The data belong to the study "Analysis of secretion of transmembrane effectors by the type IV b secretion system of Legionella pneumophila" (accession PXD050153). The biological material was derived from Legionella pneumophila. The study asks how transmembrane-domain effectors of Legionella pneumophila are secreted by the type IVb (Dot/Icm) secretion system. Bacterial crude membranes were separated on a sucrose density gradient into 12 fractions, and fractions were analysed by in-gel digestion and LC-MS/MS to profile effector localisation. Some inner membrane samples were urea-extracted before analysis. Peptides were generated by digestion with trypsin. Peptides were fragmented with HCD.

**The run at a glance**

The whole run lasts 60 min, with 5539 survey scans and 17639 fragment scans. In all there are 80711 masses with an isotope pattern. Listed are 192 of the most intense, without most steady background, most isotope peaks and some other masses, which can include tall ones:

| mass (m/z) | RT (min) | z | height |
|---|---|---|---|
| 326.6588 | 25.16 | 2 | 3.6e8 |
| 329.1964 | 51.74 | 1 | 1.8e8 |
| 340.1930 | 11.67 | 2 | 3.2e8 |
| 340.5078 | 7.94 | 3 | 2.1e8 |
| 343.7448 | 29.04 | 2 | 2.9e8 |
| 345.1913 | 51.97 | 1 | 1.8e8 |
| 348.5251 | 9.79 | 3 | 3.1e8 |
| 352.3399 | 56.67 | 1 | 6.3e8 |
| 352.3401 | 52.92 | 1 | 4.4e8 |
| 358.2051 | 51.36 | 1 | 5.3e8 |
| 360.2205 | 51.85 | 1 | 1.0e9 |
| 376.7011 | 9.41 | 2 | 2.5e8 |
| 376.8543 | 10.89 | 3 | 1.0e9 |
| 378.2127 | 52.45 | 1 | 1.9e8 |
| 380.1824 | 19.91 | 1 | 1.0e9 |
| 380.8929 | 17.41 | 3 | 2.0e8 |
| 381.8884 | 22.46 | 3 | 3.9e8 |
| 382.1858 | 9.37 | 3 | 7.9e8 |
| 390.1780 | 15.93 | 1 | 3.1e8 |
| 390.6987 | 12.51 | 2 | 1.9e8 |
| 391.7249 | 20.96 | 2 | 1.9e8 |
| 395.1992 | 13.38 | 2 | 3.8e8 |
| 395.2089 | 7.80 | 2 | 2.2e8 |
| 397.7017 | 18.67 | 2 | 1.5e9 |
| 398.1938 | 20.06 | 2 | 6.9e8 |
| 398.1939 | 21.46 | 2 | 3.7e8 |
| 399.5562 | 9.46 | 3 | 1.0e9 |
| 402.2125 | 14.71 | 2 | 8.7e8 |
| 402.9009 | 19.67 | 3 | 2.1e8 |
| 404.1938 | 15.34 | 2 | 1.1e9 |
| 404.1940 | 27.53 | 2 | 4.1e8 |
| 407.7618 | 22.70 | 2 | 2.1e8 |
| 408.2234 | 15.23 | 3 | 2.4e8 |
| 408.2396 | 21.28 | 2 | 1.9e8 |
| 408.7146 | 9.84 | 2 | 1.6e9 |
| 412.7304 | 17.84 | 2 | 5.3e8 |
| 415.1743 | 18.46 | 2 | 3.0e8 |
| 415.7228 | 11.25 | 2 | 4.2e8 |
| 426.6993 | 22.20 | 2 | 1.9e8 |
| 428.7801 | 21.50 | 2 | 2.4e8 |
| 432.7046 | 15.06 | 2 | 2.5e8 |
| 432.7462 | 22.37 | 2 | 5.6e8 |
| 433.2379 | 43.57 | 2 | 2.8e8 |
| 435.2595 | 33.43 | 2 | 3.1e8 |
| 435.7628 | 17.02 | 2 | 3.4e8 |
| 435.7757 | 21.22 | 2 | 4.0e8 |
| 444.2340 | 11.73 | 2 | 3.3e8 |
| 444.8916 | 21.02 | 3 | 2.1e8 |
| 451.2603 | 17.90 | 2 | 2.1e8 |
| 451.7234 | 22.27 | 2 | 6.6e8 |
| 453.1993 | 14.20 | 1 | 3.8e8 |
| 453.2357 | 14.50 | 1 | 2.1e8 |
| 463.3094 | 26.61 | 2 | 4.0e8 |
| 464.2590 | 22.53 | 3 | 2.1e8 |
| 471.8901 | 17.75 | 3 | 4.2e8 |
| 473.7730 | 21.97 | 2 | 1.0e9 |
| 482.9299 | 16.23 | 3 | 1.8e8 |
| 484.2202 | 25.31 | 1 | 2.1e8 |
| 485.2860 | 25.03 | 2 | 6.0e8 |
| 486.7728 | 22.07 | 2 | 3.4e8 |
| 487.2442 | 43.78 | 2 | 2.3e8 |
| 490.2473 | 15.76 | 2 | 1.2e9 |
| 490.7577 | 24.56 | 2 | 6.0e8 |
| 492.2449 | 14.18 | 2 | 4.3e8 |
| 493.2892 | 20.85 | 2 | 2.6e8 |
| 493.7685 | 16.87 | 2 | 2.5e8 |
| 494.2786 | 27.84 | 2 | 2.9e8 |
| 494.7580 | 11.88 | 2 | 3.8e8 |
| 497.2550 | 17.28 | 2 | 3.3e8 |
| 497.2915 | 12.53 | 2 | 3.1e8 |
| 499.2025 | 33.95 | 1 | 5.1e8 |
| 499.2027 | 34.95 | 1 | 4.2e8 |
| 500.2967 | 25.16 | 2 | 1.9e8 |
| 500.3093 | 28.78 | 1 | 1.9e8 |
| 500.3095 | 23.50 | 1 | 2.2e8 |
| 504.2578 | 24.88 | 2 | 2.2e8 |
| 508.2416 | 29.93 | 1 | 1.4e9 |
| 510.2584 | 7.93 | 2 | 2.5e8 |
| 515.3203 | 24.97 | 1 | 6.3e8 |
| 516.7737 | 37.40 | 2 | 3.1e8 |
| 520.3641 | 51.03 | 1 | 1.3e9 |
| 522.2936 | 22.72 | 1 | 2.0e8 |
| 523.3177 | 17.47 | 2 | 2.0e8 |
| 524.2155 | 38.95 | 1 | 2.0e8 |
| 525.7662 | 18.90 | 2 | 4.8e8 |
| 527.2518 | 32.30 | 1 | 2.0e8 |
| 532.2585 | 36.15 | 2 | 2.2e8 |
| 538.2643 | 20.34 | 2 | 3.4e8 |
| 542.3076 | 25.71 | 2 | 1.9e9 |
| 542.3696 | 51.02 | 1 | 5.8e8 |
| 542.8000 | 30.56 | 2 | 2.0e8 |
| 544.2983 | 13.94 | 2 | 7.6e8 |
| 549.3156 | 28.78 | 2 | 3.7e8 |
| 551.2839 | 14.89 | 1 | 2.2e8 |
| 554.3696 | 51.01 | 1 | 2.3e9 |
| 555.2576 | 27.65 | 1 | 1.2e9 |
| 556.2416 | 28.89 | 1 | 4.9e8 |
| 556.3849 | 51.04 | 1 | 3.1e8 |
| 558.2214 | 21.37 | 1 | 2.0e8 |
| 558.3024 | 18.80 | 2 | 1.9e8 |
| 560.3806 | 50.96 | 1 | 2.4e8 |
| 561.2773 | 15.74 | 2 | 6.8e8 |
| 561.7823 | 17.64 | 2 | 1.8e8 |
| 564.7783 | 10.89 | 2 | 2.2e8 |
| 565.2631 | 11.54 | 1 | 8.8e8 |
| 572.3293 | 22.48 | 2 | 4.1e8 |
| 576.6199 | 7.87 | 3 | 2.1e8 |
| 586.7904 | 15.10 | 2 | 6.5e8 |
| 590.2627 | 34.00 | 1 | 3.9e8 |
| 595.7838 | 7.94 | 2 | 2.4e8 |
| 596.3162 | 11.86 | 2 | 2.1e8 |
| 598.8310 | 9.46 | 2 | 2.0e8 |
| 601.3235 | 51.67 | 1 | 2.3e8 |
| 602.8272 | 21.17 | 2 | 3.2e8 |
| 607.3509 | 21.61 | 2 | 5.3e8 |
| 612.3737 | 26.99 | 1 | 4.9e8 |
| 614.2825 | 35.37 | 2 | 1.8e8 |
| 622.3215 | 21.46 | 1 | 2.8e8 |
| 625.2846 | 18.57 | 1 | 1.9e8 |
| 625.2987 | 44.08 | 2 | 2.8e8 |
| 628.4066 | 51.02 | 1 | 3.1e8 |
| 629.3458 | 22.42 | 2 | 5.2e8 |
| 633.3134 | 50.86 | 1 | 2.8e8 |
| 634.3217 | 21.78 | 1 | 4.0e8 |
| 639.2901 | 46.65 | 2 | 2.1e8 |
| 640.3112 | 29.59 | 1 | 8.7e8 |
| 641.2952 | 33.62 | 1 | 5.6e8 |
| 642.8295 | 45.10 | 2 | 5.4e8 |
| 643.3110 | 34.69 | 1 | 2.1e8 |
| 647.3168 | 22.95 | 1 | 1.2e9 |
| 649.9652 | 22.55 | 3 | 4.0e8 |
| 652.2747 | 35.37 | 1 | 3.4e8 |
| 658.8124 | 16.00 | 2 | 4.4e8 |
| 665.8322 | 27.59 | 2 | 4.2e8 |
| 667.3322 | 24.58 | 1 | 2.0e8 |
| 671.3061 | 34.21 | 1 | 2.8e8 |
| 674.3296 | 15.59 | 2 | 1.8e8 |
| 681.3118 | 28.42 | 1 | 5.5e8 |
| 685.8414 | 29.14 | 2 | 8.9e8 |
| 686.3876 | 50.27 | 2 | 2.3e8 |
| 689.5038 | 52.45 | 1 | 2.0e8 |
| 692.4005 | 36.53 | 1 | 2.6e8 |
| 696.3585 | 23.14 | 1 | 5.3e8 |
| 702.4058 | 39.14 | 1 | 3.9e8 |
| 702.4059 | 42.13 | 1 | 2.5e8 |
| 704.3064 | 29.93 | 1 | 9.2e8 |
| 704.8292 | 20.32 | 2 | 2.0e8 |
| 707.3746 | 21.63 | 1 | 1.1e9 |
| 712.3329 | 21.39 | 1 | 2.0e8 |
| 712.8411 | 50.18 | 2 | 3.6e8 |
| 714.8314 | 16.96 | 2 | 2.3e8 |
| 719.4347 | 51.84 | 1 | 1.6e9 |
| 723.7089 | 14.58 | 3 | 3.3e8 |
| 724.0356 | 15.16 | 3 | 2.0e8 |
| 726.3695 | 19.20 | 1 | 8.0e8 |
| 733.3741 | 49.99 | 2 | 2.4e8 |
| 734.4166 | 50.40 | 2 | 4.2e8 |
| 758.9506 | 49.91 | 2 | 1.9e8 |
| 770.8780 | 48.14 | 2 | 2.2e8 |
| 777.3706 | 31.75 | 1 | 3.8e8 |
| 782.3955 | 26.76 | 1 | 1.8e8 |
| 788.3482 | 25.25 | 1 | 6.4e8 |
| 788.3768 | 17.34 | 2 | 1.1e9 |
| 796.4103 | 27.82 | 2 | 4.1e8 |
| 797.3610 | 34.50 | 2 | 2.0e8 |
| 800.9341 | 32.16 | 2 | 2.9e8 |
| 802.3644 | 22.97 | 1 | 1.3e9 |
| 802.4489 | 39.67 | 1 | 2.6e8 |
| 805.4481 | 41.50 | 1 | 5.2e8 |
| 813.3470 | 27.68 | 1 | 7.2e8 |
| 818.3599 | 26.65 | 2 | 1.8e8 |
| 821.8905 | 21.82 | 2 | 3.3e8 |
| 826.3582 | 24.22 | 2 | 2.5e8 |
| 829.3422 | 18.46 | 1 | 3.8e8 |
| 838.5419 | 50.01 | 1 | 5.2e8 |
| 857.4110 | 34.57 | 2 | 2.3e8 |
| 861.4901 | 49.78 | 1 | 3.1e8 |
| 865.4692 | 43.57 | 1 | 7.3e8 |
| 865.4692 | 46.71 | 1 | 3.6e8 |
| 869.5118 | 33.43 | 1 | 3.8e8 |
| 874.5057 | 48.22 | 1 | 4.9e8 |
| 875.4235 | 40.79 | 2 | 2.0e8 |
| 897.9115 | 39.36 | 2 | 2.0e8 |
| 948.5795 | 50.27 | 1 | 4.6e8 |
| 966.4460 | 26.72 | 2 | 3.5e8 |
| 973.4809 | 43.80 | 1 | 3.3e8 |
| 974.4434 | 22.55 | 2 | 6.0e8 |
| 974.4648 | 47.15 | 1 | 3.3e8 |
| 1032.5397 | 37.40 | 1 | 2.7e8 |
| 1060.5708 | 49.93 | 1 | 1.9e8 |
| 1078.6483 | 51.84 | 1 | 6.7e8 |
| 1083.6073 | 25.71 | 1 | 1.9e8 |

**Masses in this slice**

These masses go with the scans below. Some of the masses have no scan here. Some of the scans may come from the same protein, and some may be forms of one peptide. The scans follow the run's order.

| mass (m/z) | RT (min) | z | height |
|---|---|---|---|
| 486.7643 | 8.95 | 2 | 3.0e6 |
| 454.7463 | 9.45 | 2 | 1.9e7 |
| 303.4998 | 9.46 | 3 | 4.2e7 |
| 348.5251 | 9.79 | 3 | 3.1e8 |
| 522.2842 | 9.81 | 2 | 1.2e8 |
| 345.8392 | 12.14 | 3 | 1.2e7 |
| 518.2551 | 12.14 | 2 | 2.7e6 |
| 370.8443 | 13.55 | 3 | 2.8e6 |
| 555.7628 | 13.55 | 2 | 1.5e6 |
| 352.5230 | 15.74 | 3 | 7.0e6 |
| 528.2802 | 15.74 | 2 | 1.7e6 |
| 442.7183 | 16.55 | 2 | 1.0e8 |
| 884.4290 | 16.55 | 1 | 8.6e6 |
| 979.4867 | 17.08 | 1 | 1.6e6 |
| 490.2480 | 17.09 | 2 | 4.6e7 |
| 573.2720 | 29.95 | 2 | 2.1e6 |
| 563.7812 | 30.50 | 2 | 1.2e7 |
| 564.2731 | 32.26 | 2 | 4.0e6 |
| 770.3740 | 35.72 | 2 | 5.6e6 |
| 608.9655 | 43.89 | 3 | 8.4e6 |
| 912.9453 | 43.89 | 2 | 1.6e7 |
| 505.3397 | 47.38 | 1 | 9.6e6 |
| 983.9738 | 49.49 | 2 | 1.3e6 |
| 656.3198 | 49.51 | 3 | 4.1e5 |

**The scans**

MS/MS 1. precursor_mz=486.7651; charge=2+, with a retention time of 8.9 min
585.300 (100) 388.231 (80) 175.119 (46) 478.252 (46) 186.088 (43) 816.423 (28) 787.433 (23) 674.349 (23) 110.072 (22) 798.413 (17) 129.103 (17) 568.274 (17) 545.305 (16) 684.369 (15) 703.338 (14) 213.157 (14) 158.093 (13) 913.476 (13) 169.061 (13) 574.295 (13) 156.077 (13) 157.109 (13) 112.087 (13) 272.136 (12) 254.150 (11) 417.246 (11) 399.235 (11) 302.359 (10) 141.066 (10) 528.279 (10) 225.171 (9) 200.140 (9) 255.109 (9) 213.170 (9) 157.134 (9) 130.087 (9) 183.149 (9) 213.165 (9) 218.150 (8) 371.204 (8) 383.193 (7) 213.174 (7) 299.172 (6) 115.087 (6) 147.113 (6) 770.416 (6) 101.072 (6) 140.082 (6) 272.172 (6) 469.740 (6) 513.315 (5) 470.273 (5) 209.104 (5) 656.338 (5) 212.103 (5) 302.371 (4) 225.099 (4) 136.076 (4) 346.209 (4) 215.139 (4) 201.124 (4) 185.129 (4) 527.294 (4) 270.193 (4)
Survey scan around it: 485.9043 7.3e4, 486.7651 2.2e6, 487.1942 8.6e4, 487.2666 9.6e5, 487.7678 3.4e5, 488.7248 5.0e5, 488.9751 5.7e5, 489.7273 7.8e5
Fragment matches:
175.119: y1 +R
388.231: y3 +VN
574.295: y5 +AD
703.338: y6 +E
816.423: y7 +I
270.193: b2 +RI
399.235: b3 +E
470.273: b4 +A
585.300: b5 +D
684.369: b6 +V
798.413: b7 +N
157.109: y1-H2O
158.093: y1-NH3
272.136: y2-NH3
371.204: y3-NH3
568.274: b5-NH3
770.416: a7
478.252: prec-NH3²⁺
112.087: imm(R-NH3)
Best hit: RIEADVNR - confident
From: Major outer membrane protein (lpg2961, Q5ZRC1)

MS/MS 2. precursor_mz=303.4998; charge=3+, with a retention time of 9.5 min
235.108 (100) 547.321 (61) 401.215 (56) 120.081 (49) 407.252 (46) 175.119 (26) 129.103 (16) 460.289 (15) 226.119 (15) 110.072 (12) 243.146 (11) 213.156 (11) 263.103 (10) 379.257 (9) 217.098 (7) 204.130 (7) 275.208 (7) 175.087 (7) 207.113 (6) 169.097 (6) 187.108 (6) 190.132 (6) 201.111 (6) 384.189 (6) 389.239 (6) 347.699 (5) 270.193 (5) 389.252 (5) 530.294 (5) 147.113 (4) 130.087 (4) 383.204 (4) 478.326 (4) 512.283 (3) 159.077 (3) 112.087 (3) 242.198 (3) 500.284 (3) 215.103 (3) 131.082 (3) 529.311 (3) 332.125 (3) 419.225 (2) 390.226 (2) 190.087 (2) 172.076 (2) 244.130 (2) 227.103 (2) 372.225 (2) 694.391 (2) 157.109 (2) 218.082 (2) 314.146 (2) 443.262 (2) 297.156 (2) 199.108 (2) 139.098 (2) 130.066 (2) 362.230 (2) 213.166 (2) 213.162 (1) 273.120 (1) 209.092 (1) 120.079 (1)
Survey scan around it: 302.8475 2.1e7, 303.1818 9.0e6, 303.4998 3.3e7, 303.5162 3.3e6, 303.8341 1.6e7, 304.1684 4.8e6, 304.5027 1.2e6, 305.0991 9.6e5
Fragment matches:
147.113: y1 +K
275.208: y2 +K
389.252: y3 +N
460.289: y4 +A
547.321: y5 +S
694.391: y6 +F
347.699: y6²⁺
215.103: b2 +VD
129.103: y1-H2O
130.087: y1-NH3
372.225: y3-NH3
443.262: y4-NH3
529.311: y5-H2O
530.294: y5-NH3
187.108: a2
273.120: int SAN
401.215: int SANK
120.081: imm(F)
Best hit: VDFSANKK - confident
From: Major outer membrane protein (lpg2961, Q5ZRC1)

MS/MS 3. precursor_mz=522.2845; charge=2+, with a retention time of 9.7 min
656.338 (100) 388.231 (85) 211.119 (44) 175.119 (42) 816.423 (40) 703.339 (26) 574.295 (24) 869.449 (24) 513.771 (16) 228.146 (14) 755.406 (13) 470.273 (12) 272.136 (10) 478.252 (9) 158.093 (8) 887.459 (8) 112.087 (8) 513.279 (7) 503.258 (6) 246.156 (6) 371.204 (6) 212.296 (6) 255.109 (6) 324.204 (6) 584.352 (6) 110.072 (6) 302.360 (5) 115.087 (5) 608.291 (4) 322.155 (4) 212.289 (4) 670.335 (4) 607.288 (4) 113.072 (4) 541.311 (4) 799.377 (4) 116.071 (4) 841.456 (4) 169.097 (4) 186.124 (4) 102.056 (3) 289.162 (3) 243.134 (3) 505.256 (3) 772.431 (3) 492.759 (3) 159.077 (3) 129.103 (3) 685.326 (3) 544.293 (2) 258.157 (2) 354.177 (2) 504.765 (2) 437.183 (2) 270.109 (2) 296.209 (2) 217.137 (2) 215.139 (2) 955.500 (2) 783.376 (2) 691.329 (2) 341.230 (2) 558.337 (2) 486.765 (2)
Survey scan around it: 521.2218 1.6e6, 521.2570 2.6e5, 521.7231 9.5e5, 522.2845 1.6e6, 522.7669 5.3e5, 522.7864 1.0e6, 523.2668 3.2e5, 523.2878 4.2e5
Against scan 1, the neutral mass is about 71.04 Da heavier. Recurring here: that scan's y1, y3, y5, y6 and y7. Moved by the same mass: that scan's b2 to 341.230 (b3 here), b3 to 470.273 (b4 here), b4 to 541.311 (b5 here), b5 to 656.338 (b6 here), b6 to 755.406 (b7 here).
Fragment matches:
175.119: y1 +R
289.162: y2 +N
388.231: y3 +V
503.258: y4 +D
574.295: y5 +A
703.339: y6 +E
816.423: y7 +I
486.765: y8²⁺ +R
228.146: b2 +AR
341.230: b3 +I
470.273: b4 +E
541.311: b5 +A
656.338: b6 +D
755.406: b7 +V
869.449: b8 +N
158.093: y1-NH3
272.136: y2-NH3
371.204: y3-NH3
685.326: y6-H2O
955.500: y8-NH3
478.252: y8-NH3²⁺
211.119: b2-NH3
324.204: b3-NH3
841.456: a8
513.279: prec-H2O²⁺
513.771: prec-NH3²⁺
215.139: int IE-CO
243.134: int IE
102.056: imm(E)
112.087: imm(R-NH3)
Best hit: ARIEADVNR - confident
From: Major outer membrane protein (lpg2961, Q5ZRC1)

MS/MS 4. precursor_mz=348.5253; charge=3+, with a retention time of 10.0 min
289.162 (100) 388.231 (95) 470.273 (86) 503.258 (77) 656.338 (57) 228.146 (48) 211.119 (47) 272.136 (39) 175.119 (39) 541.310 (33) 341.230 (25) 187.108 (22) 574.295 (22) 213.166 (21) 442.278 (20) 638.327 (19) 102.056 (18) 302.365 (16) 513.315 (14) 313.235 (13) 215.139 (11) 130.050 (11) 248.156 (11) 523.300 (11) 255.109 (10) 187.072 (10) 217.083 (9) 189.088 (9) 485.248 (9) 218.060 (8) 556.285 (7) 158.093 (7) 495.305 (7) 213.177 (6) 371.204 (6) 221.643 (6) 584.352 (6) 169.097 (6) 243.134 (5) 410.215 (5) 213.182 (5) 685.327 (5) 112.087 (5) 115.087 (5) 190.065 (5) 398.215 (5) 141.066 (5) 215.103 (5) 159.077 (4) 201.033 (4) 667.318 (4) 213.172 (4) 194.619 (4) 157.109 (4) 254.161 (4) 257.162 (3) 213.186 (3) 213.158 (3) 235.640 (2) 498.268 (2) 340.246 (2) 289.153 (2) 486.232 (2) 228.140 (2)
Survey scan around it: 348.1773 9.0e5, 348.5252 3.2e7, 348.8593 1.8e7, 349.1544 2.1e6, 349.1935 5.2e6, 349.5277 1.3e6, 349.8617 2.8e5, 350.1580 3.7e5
The same neutral mass as scan 3, at another charge and at about the same time. Shared peaks include that scan's b4, b5, b6, y1, y2, y3, y4 and y5.
Fragment matches:
175.119: y1 +R
289.162: y2 +N
388.231: y3 +V
194.619: y3²⁺
503.258: y4 +D
574.295: y5 +A
228.146: b2 +AR
341.230: b3 +I
470.273: b4 +E
235.640: b4²⁺
541.310: b5 +A
656.338: b6 +D
157.109: y1-H2O
158.093: y1-NH3
272.136: y2-NH3
371.204: y3-NH3
485.248: y4-H2O
486.232: y4-NH3
556.285: y5-H2O
685.327: y6-H2O
211.119: b2-NH3
523.300: b5-H2O
638.327: b6-H2O
313.235: a3
442.278: a4
513.315: a5
159.077: int AD-CO
187.072: int AD
187.108: int DV-CO
215.103: int DV
215.139: int IE-CO
243.134: int IE
102.056: imm(E)
112.087: imm(R-NH3)
Best hit: ARIEADVNR - confident
From: Major outer membrane protein (lpg2961, Q5ZRC1)

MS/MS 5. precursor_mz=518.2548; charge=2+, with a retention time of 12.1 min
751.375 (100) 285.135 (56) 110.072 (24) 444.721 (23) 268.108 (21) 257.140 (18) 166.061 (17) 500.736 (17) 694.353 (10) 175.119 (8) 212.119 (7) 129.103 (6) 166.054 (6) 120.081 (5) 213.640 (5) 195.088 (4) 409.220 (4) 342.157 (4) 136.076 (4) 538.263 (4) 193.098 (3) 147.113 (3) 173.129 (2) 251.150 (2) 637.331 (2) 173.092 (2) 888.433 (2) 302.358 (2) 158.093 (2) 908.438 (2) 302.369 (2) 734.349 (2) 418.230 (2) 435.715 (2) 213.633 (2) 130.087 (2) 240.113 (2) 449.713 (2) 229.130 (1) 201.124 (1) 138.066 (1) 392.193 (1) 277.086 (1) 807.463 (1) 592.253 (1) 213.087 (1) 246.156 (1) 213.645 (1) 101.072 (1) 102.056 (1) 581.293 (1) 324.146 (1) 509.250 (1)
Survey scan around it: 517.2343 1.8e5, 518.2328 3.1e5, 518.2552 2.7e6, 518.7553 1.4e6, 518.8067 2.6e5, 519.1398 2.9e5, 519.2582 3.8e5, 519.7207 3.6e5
Fragment matches:
175.119: y1 +R
246.156: y2 +A
409.220: y3 +Y
538.263: y4 +Q[+0.9840]
637.331: y5 +V
694.353: y6 +G
751.375: y7 +G
888.433: y8 +H
444.721: y8²⁺
285.135: b2 +FH
342.157: b3 +G
158.093: y1-NH3
229.130: y2-NH3
392.193: y3-NH3
734.349: y7-NH3
324.146: b3-H2O
257.140: a2
509.250: prec-H2O²⁺
195.088: int HG
110.072: imm(H)
120.081: imm(F)
136.076: imm(Y)
Best hit: FHGGVQ[+0.9840]YAR - confident
From: Major outer membrane protein (lpg2961, Q5ZRC1)

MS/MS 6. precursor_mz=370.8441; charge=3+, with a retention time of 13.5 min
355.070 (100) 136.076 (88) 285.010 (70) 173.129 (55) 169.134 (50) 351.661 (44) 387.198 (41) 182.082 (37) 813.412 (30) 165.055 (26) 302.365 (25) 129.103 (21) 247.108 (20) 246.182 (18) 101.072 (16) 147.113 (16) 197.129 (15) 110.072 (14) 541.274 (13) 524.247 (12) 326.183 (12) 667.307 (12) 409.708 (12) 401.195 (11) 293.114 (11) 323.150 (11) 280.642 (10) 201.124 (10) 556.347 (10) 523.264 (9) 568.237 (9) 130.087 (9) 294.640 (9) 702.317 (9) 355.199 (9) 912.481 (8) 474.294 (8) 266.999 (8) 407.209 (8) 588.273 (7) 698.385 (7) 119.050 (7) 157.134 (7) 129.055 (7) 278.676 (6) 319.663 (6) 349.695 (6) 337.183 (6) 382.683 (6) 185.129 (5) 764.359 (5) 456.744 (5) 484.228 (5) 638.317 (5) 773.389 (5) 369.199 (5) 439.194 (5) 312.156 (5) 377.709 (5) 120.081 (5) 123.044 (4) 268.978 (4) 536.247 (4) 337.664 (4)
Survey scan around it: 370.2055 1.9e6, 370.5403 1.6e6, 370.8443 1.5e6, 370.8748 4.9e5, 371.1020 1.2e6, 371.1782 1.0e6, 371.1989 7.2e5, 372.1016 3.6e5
Fragment matches:
182.082: y1 +Y
588.273: b4
294.640: b4²⁺
323.150: b5²⁺ +G
702.317: b6 +G
351.661: b6²⁺
401.195: b7²⁺ +V
293.114: y2-NH3
638.317: b6-CH4SO
101.072: imm(Q)
110.072: imm(H)
120.081: imm(F)
136.076: imm(Y)
Best hit: M[+15.9949]RFHGGVQY - confident
From: Major outer membrane protein (lpg2961, Q5ZRC1)

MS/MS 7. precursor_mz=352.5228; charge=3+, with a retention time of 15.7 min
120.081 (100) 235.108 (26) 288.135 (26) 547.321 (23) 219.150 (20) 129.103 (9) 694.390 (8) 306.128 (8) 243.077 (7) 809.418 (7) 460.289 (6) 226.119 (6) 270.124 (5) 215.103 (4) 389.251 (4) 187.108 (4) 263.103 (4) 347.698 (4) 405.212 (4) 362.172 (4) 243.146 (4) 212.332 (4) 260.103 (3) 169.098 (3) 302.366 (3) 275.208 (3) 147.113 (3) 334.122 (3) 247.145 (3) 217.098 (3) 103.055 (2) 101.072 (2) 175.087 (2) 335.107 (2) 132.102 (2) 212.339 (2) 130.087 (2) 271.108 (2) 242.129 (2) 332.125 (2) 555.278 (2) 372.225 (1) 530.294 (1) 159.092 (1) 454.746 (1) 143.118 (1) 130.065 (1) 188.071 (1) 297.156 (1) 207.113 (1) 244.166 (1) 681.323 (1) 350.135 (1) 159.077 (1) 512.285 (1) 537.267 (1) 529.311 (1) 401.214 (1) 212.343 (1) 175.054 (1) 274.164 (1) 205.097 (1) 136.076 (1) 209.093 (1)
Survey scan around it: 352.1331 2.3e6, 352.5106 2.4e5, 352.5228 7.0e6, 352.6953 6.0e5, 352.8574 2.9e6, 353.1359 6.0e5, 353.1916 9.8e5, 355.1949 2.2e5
Relative to scan 2, this peptide measures about 147.07 Da heavier. Shared peaks include scan 2's y1, y2, y3, y4, y5, y6 and y6²⁺. Shifted by that mass: scan 2's b2 to 362.172 (b3 here).
Fragment matches:
147.113: y1 +K
275.208: y2 +K
389.251: y3 +N
460.289: y4 +A
547.321: y5 +S
274.164: y5²⁺
694.390: y6 +F
347.698: y6²⁺
809.418: y7 +D
405.212: y7²⁺
454.746: y8²⁺ +V
247.145: b2 +FV
362.172: b3 +D
129.103: y1-H2O
130.087: y1-NH3
372.225: y3-NH3
529.311: y5-H2O
530.294: y5-NH3
219.150: a2
159.077: int SA
187.108: int VD-CO
207.113: int FS-CO
215.103: int VD
217.098: int FS-H2O
235.108: int FS
243.146: int NK
263.103: int DF
332.125: int DFS-H2O
350.135: int DFS
401.214: int SANK
120.081: imm(F)
Best hit: FVDFSANKK - confident
From: Major outer membrane protein (lpg2961, Q5ZRC1)

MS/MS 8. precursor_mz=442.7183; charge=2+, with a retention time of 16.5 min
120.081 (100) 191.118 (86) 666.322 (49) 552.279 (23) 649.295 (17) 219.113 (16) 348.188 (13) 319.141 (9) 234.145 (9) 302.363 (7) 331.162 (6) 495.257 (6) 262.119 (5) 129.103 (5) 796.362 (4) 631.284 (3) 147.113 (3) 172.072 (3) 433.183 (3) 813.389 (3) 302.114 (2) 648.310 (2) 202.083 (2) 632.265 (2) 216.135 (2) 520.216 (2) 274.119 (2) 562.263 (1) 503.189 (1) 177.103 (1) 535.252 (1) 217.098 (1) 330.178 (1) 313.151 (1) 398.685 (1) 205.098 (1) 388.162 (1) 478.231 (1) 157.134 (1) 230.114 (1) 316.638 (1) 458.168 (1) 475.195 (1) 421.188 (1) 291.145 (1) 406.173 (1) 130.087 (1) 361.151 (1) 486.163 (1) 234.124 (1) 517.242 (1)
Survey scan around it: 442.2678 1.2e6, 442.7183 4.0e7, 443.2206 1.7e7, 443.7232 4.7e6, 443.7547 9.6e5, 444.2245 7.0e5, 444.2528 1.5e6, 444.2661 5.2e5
Fragment matches:
147.113: y1 +K
234.145: y2 +S
348.188: y3 +N
495.257: y4 +F
552.279: y5 +G
666.322: y6 +N
813.389: y7 +F
219.113: b2 +AF
129.103: y1-H2O
130.087: y1-NH3
216.135: y2-H2O
330.178: y3-H2O
331.162: y3-NH3
478.231: y4-NH3
535.252: y5-NH3
648.310: y6-H2O
649.295: y6-NH3
796.362: y7-NH3
398.685: y7-NH3²⁺
520.216: b5-NH3
191.118: a2
172.072: int NG
177.103: int GF-CO
202.083: int NS
205.098: int GF
234.124: int FN-CO
262.119: int FN
319.141: int FNG
406.173: int GFNS
433.183: int NGFN
120.081: imm(F)
Best hit: AFNGFNSK - confident
From: Major outer membrane protein (lpg2961, Q5ZRC1)

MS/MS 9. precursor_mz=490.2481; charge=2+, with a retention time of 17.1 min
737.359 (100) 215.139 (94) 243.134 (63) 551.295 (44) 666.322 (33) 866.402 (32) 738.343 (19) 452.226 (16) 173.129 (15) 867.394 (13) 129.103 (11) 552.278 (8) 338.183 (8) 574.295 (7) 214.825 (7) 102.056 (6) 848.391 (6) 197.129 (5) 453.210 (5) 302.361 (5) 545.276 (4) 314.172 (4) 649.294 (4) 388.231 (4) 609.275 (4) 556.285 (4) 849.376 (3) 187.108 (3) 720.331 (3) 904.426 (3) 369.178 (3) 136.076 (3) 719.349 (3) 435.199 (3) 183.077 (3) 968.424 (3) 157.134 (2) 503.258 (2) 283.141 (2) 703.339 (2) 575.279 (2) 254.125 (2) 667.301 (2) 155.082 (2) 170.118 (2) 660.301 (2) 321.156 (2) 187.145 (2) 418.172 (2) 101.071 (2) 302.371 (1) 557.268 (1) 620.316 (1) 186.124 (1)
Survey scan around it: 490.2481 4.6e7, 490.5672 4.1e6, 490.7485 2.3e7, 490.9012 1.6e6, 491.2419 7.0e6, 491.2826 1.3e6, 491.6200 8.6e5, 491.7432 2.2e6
Fragment matches:
338.183: y2 +RY
452.226: y3 +N
551.295: y4 +V
666.322: y5 +D
737.359: y6 +A
866.402: y7 +E
243.134: b2 +IE
314.172: b3 +A
321.156: y2-NH3
435.199: y3-NH3
649.294: y5-NH3
719.349: y6-H2O
720.331: y6-NH3
848.391: y7-H2O
849.376: y7-NH3
215.139: a2
102.056: imm(E)
136.076: imm(Y)
Best hit: IEADVNRY - confident
From: Major outer membrane protein (lpg2961, Q5ZRC1)

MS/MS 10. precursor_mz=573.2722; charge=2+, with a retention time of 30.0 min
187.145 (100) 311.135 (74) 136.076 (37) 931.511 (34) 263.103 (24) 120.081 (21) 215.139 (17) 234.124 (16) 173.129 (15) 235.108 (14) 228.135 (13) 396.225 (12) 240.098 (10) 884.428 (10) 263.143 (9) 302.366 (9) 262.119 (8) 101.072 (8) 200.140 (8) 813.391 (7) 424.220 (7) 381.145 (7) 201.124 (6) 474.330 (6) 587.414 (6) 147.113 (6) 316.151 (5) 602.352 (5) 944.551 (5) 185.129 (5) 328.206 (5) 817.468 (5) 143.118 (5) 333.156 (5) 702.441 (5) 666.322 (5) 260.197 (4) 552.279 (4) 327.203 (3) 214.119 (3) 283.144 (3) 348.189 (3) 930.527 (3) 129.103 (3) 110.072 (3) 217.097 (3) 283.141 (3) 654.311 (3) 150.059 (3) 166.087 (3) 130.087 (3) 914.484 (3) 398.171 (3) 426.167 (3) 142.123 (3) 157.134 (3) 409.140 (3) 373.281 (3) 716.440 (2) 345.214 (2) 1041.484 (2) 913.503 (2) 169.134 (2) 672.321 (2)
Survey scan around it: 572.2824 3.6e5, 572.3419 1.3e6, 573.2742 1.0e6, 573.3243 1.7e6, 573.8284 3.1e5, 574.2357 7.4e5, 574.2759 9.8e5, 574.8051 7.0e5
Relative to scan 8, this peptide measures about 261.11 Da heavier. The peaks in common include that scan's y1, y3, y5, y6 and y7.
Fragment matches:
147.113: y1 +K
348.189: y3 +NS
552.279: y5 +GF
666.322: y6 +N
813.391: y7 +F
884.428: y8 +A
262.119: b2 +NF
333.156: b3 +A
129.103: y1-H2O
130.087: y1-NH3
234.124: a2
120.081: imm(F)
Best hit: NFAFNGFNSK - fairly confident
From: Major outer membrane protein (lpg2961, Q5ZRC1)

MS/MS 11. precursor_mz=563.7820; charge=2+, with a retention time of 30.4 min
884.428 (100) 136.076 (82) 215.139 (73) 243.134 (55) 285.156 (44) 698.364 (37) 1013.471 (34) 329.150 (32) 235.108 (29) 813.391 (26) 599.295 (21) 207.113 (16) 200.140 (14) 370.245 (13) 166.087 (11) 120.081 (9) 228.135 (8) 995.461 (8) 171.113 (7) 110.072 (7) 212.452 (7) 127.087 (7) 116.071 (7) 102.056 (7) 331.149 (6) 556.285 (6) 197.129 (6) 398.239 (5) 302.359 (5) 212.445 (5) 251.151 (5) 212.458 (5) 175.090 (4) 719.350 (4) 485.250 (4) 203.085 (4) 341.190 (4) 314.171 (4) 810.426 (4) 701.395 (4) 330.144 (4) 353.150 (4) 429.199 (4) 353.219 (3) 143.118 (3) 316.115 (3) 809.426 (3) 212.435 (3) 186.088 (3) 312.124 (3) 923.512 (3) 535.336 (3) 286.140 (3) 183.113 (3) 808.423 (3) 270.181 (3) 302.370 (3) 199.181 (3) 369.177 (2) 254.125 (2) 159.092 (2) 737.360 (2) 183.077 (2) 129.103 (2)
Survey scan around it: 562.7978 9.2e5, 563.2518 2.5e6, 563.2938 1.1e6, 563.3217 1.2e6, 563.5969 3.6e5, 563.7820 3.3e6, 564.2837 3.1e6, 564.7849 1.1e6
Against scan 9, this peptide measures about 147.07 Da heavier. Recurring here: scan 9's b2 and b3. Moved by the same mass: that scan's y2 to 485.250 (y3 here), y3 to 599.295 (y4 here), y4 to 698.364 (y5 here), y5 to 813.391 (y6 here), y6 to 884.428 (y7 here).
Fragment matches:
166.087: y1 +F
329.150: y2 +Y
485.250: y3 +R
599.295: y4 +N
698.364: y5 +V
813.391: y6 +D
884.428: y7 +A
1013.471: y8 +E
243.134: b2 +IE
314.171: b3 +A
429.199: b4 +D
995.461: y8-H2O
215.139: a2
286.140: int ADV
316.115: int EAD
102.056: imm(E)
120.081: imm(F)
136.076: imm(Y)
Best hit: IEADVNRYF - confident
From: Major outer membrane protein (lpg2961, Q5ZRC1)

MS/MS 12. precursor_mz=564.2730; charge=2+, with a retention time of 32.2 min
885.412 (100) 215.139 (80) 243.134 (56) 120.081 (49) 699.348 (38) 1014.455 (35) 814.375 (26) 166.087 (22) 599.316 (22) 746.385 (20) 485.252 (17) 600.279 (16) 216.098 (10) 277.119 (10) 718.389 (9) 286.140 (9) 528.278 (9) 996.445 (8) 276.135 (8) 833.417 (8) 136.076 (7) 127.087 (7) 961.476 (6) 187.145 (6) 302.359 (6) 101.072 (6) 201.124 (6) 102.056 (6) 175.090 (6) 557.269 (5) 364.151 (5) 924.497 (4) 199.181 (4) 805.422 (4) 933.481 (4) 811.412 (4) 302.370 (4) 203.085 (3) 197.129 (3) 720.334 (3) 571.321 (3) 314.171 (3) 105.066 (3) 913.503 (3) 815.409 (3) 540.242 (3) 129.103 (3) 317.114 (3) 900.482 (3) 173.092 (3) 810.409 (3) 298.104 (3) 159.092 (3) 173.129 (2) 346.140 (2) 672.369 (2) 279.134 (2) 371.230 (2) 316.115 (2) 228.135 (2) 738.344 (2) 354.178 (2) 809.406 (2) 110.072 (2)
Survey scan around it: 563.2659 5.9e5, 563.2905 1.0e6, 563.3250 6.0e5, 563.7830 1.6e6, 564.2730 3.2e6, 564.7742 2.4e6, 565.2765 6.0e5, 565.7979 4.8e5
Relative to scan 11, this peptide measures about 0.98 Da heavier. Shared peaks include scan 11's b2, b3, y1 and y3. Moved by the same mass: scan 11's y4 to 600.279, y5 to 699.348, y6 to 814.375, y7 to 885.412, y8 to 1014.455.
Fragment matches:
166.087: y1 +F
485.252: y3 +RY
600.279: y4 +N[+0.9840]
699.348: y5 +V
814.375: y6 +D
885.412: y7 +A
1014.455: y8 +E
243.134: b2 +IE
314.171: b3 +A
996.445: y8-H2O
215.139: a2
286.140: int ADV
298.104: int EAD-H2O
316.115: int EAD
102.056: imm(E)
120.081: imm(F)
136.076: imm(Y)
Best hit: IEADVN[+0.9840]RYF - confident
From: Major outer membrane protein (lpg2961, Q5ZRC1)

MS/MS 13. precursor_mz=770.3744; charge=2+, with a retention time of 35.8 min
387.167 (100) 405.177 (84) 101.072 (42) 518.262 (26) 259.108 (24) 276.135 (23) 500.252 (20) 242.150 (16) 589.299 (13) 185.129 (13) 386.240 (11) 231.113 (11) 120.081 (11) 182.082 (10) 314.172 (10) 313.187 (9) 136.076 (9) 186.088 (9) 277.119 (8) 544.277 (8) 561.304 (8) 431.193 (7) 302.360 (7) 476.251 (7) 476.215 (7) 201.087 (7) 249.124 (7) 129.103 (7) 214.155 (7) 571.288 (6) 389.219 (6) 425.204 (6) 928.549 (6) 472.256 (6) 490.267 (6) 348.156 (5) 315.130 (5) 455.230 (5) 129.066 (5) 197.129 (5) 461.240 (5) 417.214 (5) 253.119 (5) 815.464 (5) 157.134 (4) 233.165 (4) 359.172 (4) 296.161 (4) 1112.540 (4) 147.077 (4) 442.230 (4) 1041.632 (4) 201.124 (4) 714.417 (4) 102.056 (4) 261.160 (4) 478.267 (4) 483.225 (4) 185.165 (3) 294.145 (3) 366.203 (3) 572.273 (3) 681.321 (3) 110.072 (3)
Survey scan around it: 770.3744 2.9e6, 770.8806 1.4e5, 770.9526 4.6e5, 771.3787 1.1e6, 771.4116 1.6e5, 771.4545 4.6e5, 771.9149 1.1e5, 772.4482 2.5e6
Fragment matches:
681.321: y6
1112.540: y10
186.088: b2 +NA
315.130: b3 +E
129.103: y1-H2O
455.230: y8-H2O²⁺
101.072: imm(Q)
102.056: imm(E)
120.081: imm(F)
Best hit: NAELGQFVDFSANK - tentative
From: Major outer membrane protein (lpg2961, Q5ZRC1), if the peptide is right

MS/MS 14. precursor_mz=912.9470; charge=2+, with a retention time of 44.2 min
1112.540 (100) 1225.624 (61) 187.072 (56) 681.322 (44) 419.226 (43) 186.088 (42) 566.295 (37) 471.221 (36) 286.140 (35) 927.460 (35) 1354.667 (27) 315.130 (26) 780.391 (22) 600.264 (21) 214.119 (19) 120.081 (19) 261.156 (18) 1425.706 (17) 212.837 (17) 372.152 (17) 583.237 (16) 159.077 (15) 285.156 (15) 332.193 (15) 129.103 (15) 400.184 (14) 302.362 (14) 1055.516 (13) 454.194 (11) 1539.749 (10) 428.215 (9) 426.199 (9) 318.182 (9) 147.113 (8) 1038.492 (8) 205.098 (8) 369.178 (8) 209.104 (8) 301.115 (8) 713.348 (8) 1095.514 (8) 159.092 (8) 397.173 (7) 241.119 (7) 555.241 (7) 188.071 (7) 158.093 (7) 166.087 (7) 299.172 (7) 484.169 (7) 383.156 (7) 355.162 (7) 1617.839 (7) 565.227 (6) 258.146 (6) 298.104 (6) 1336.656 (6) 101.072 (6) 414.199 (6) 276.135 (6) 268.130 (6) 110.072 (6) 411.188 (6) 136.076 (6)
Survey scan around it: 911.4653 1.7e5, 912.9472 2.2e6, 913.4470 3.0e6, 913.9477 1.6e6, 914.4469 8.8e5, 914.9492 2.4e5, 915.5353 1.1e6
Fragment matches:
147.113: y1 +K
261.156: y2 +N
332.193: y3 +A
419.226: y4 +S
566.295: y5 +F
681.322: y6 +D
780.391: y7 +V
927.460: y8 +F
1055.516: y9 +Q
1112.540: y10 +G
1225.624: y11 +L
1354.667: y12 +E
1425.706: y13 +A
1539.749: y14 +N
187.072: b2 +DA
286.140: b3 +V
400.184: b4 +N
471.221: b5 +A
600.264: b6 +E
713.348: b7 +L
129.103: y1-H2O
1038.492: y9-NH3
1095.514: y10-NH3
1336.656: y12-H2O
268.130: b3-H2O
383.156: b4-NH3
454.194: b5-NH3
583.237: b6-NH3
159.077: a2
258.146: a3
158.093: int NA-CO
186.088: int NA
214.119: int VN
276.135: int QF
285.156: int AVN
299.172: int LGQ
315.130: int NAE
414.199: int VNAE
428.215: int NAEL
101.072: imm(Q)
120.081: imm(F)
Best hit: DAVNAELGQFVDFSANK - confident
From: Major outer membrane protein (lpg2961, Q5ZRC1)

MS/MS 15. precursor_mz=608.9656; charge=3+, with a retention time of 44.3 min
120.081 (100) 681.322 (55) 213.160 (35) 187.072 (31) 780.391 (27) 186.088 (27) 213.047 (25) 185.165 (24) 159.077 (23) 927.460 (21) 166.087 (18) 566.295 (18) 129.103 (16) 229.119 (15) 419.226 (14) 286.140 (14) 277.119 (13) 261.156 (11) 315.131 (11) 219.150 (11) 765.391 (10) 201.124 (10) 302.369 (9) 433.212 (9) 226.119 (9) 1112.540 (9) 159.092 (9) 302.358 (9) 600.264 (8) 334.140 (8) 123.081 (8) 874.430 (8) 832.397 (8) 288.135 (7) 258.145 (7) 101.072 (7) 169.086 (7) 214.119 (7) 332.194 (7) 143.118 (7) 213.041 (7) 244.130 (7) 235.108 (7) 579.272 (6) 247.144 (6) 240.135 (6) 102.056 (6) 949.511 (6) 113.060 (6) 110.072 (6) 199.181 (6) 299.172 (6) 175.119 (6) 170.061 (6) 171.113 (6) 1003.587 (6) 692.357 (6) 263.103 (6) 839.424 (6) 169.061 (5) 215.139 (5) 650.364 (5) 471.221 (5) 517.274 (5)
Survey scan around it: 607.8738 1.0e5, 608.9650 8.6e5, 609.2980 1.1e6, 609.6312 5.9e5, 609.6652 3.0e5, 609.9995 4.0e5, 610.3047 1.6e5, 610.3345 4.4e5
The same neutral mass as scan 14, at another charge and at about the same time. Shared peaks include scan 14's y2, y3, y4, y5, y6, y7, y8 and y10.
Fragment matches:
261.156: y2 +NK
332.194: y3 +A
419.226: y4 +S
566.295: y5 +F
681.322: y6 +D
780.391: y7 +V
927.460: y8 +F
1112.540: y10 +GQ
187.072: b2 +DA
286.140: b3 +V
471.221: b5 +NA
600.264: b6 +E
129.103: y1-H2O
244.130: y2-NH3
169.061: b2-H2O
159.077: a2
258.145: a3
143.118: int AV-CO
171.113: int AV
186.088: int NA
214.119: int VN
219.150: int FV-CO
235.108: int FS
247.144: int FV
263.103: int DF
299.172: int LGQ
315.131: int NAE
101.072: imm(Q)
102.056: imm(E)
120.081: imm(F)
Best hit: DAVNAELGQFVDFSANK - confident
From: Major outer membrane protein (lpg2961, Q5ZRC1)

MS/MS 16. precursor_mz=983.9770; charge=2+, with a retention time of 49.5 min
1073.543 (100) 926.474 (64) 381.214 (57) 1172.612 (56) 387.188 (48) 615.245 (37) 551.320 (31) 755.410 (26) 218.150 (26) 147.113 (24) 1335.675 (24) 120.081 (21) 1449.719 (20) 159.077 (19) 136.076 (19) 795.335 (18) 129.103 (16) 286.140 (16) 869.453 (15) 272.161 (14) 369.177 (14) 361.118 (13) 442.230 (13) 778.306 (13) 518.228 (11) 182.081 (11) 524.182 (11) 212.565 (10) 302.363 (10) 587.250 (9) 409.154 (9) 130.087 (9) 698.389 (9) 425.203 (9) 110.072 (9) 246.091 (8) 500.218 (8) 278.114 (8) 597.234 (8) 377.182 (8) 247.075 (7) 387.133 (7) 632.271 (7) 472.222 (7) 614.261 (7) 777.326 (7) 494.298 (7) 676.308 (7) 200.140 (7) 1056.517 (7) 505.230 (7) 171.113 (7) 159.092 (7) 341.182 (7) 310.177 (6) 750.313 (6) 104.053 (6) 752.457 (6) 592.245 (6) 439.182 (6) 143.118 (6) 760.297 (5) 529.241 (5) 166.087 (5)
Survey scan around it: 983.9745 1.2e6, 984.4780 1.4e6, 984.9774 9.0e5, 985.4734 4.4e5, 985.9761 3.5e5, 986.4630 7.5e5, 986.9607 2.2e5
Fragment matches:
147.113: y1 +K
218.150: y2 +A
381.214: y3 +Y
494.298: y4 +I
551.320: y5 +G
698.389: y6 +F
755.410: y7 +G
869.453: y8 +N
926.474: y9 +G
1073.543: y10 +F
1172.612: y11 +V
1335.675: y12 +Y
1449.719: y13 +N
159.077: b2 +TG
272.161: b3 +L
387.188: b4 +D
518.228: b5 +M
632.271: b6 +N
795.335: b7 +Y
129.103: y1-H2O
130.087: y1-NH3
200.140: y2-H2O
1056.517: y10-NH3
369.177: b4-H2O
500.218: b5-H2O
614.261: b6-H2O
615.245: b6-NH3
777.326: b7-H2O
778.306: b7-NH3
143.118: int GL-CO
171.113: int GL
246.091: int MN
247.075: int DM
278.114: int NY
286.140: int GLD
361.118: int DMN
377.182: int NYV
409.154: int MNY
524.182: int DMNY
104.053: imm(M)
120.081: imm(F)
136.076: imm(Y)
Best hit: TGLDMNYVFGNGFGIYAK - confident
From: Major outer membrane protein (lpg2961, Q5ZRC1)

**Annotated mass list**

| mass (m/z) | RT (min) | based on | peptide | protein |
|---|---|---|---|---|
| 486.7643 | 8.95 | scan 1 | RIEADVNR | Major outer membrane protein (Q5ZRC1) |
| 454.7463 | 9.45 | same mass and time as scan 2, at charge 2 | VDFSANKK | Major outer membrane protein (Q5ZRC1) |
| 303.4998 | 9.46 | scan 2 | VDFSANKK | Major outer membrane protein (Q5ZRC1) |
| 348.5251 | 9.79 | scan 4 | ARIEADVNR | Major outer membrane protein (Q5ZRC1) |
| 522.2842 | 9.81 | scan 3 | ARIEADVNR | Major outer membrane protein (Q5ZRC1) |
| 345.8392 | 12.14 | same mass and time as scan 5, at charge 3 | FHGGVQ[+0.9840]YAR | Major outer membrane protein (Q5ZRC1) |
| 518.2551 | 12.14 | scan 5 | FHGGVQ[+0.9840]YAR | Major outer membrane protein (Q5ZRC1) |
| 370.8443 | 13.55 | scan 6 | M[+15.9949]RFHGGVQY | Major outer membrane protein (Q5ZRC1) |
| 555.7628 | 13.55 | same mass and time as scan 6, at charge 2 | M[+15.9949]RFHGGVQY | Major outer membrane protein (Q5ZRC1) |
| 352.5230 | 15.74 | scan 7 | FVDFSANKK | Major outer membrane protein (Q5ZRC1) |
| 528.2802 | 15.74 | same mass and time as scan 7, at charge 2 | FVDFSANKK | Major outer membrane protein (Q5ZRC1) |
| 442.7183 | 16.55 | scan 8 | AFNGFNSK | Major outer membrane protein (Q5ZRC1) |
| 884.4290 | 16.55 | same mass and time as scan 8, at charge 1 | AFNGFNSK | Major outer membrane protein (Q5ZRC1) |
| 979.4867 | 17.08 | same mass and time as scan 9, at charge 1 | IEADVNRY | Major outer membrane protein (Q5ZRC1) |
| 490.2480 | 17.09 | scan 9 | IEADVNRY | Major outer membrane protein (Q5ZRC1) |
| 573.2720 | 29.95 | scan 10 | NFAFNGFNSK | Major outer membrane protein (Q5ZRC1) |
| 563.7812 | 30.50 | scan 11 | IEADVNRYF | Major outer membrane protein (Q5ZRC1) |
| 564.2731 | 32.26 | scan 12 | IEADVN[+0.9840]RYF | Major outer membrane protein (Q5ZRC1) |
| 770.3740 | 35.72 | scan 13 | NAELGQFVDFSANK (only a guess) | Major outer membrane protein (Q5ZRC1), if the peptide is right |
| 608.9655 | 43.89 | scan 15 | DAVNAELGQFVDFSANK | Major outer membrane protein (Q5ZRC1) |
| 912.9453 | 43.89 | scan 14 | DAVNAELGQFVDFSANK | Major outer membrane protein (Q5ZRC1) |
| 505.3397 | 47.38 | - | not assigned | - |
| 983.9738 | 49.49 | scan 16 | TGLDMNYVFGNGFGIYAK | Major outer membrane protein (Q5ZRC1) |
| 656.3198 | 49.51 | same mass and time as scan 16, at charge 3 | TGLDMNYVFGNGFGIYAK | Major outer membrane protein (Q5ZRC1) |

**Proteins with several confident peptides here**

- Scans 1, 2, 3, 4, 5, 6, 7, 8, 9, 10, 11, 12, 14, 15 and 16: 12 peptides of Major outer membrane protein (lpg2961, Q5ZRC1). These scans cover residues 126-163, 165-174 and 182-199 of its 288 residues. Scan 13 may belong here too.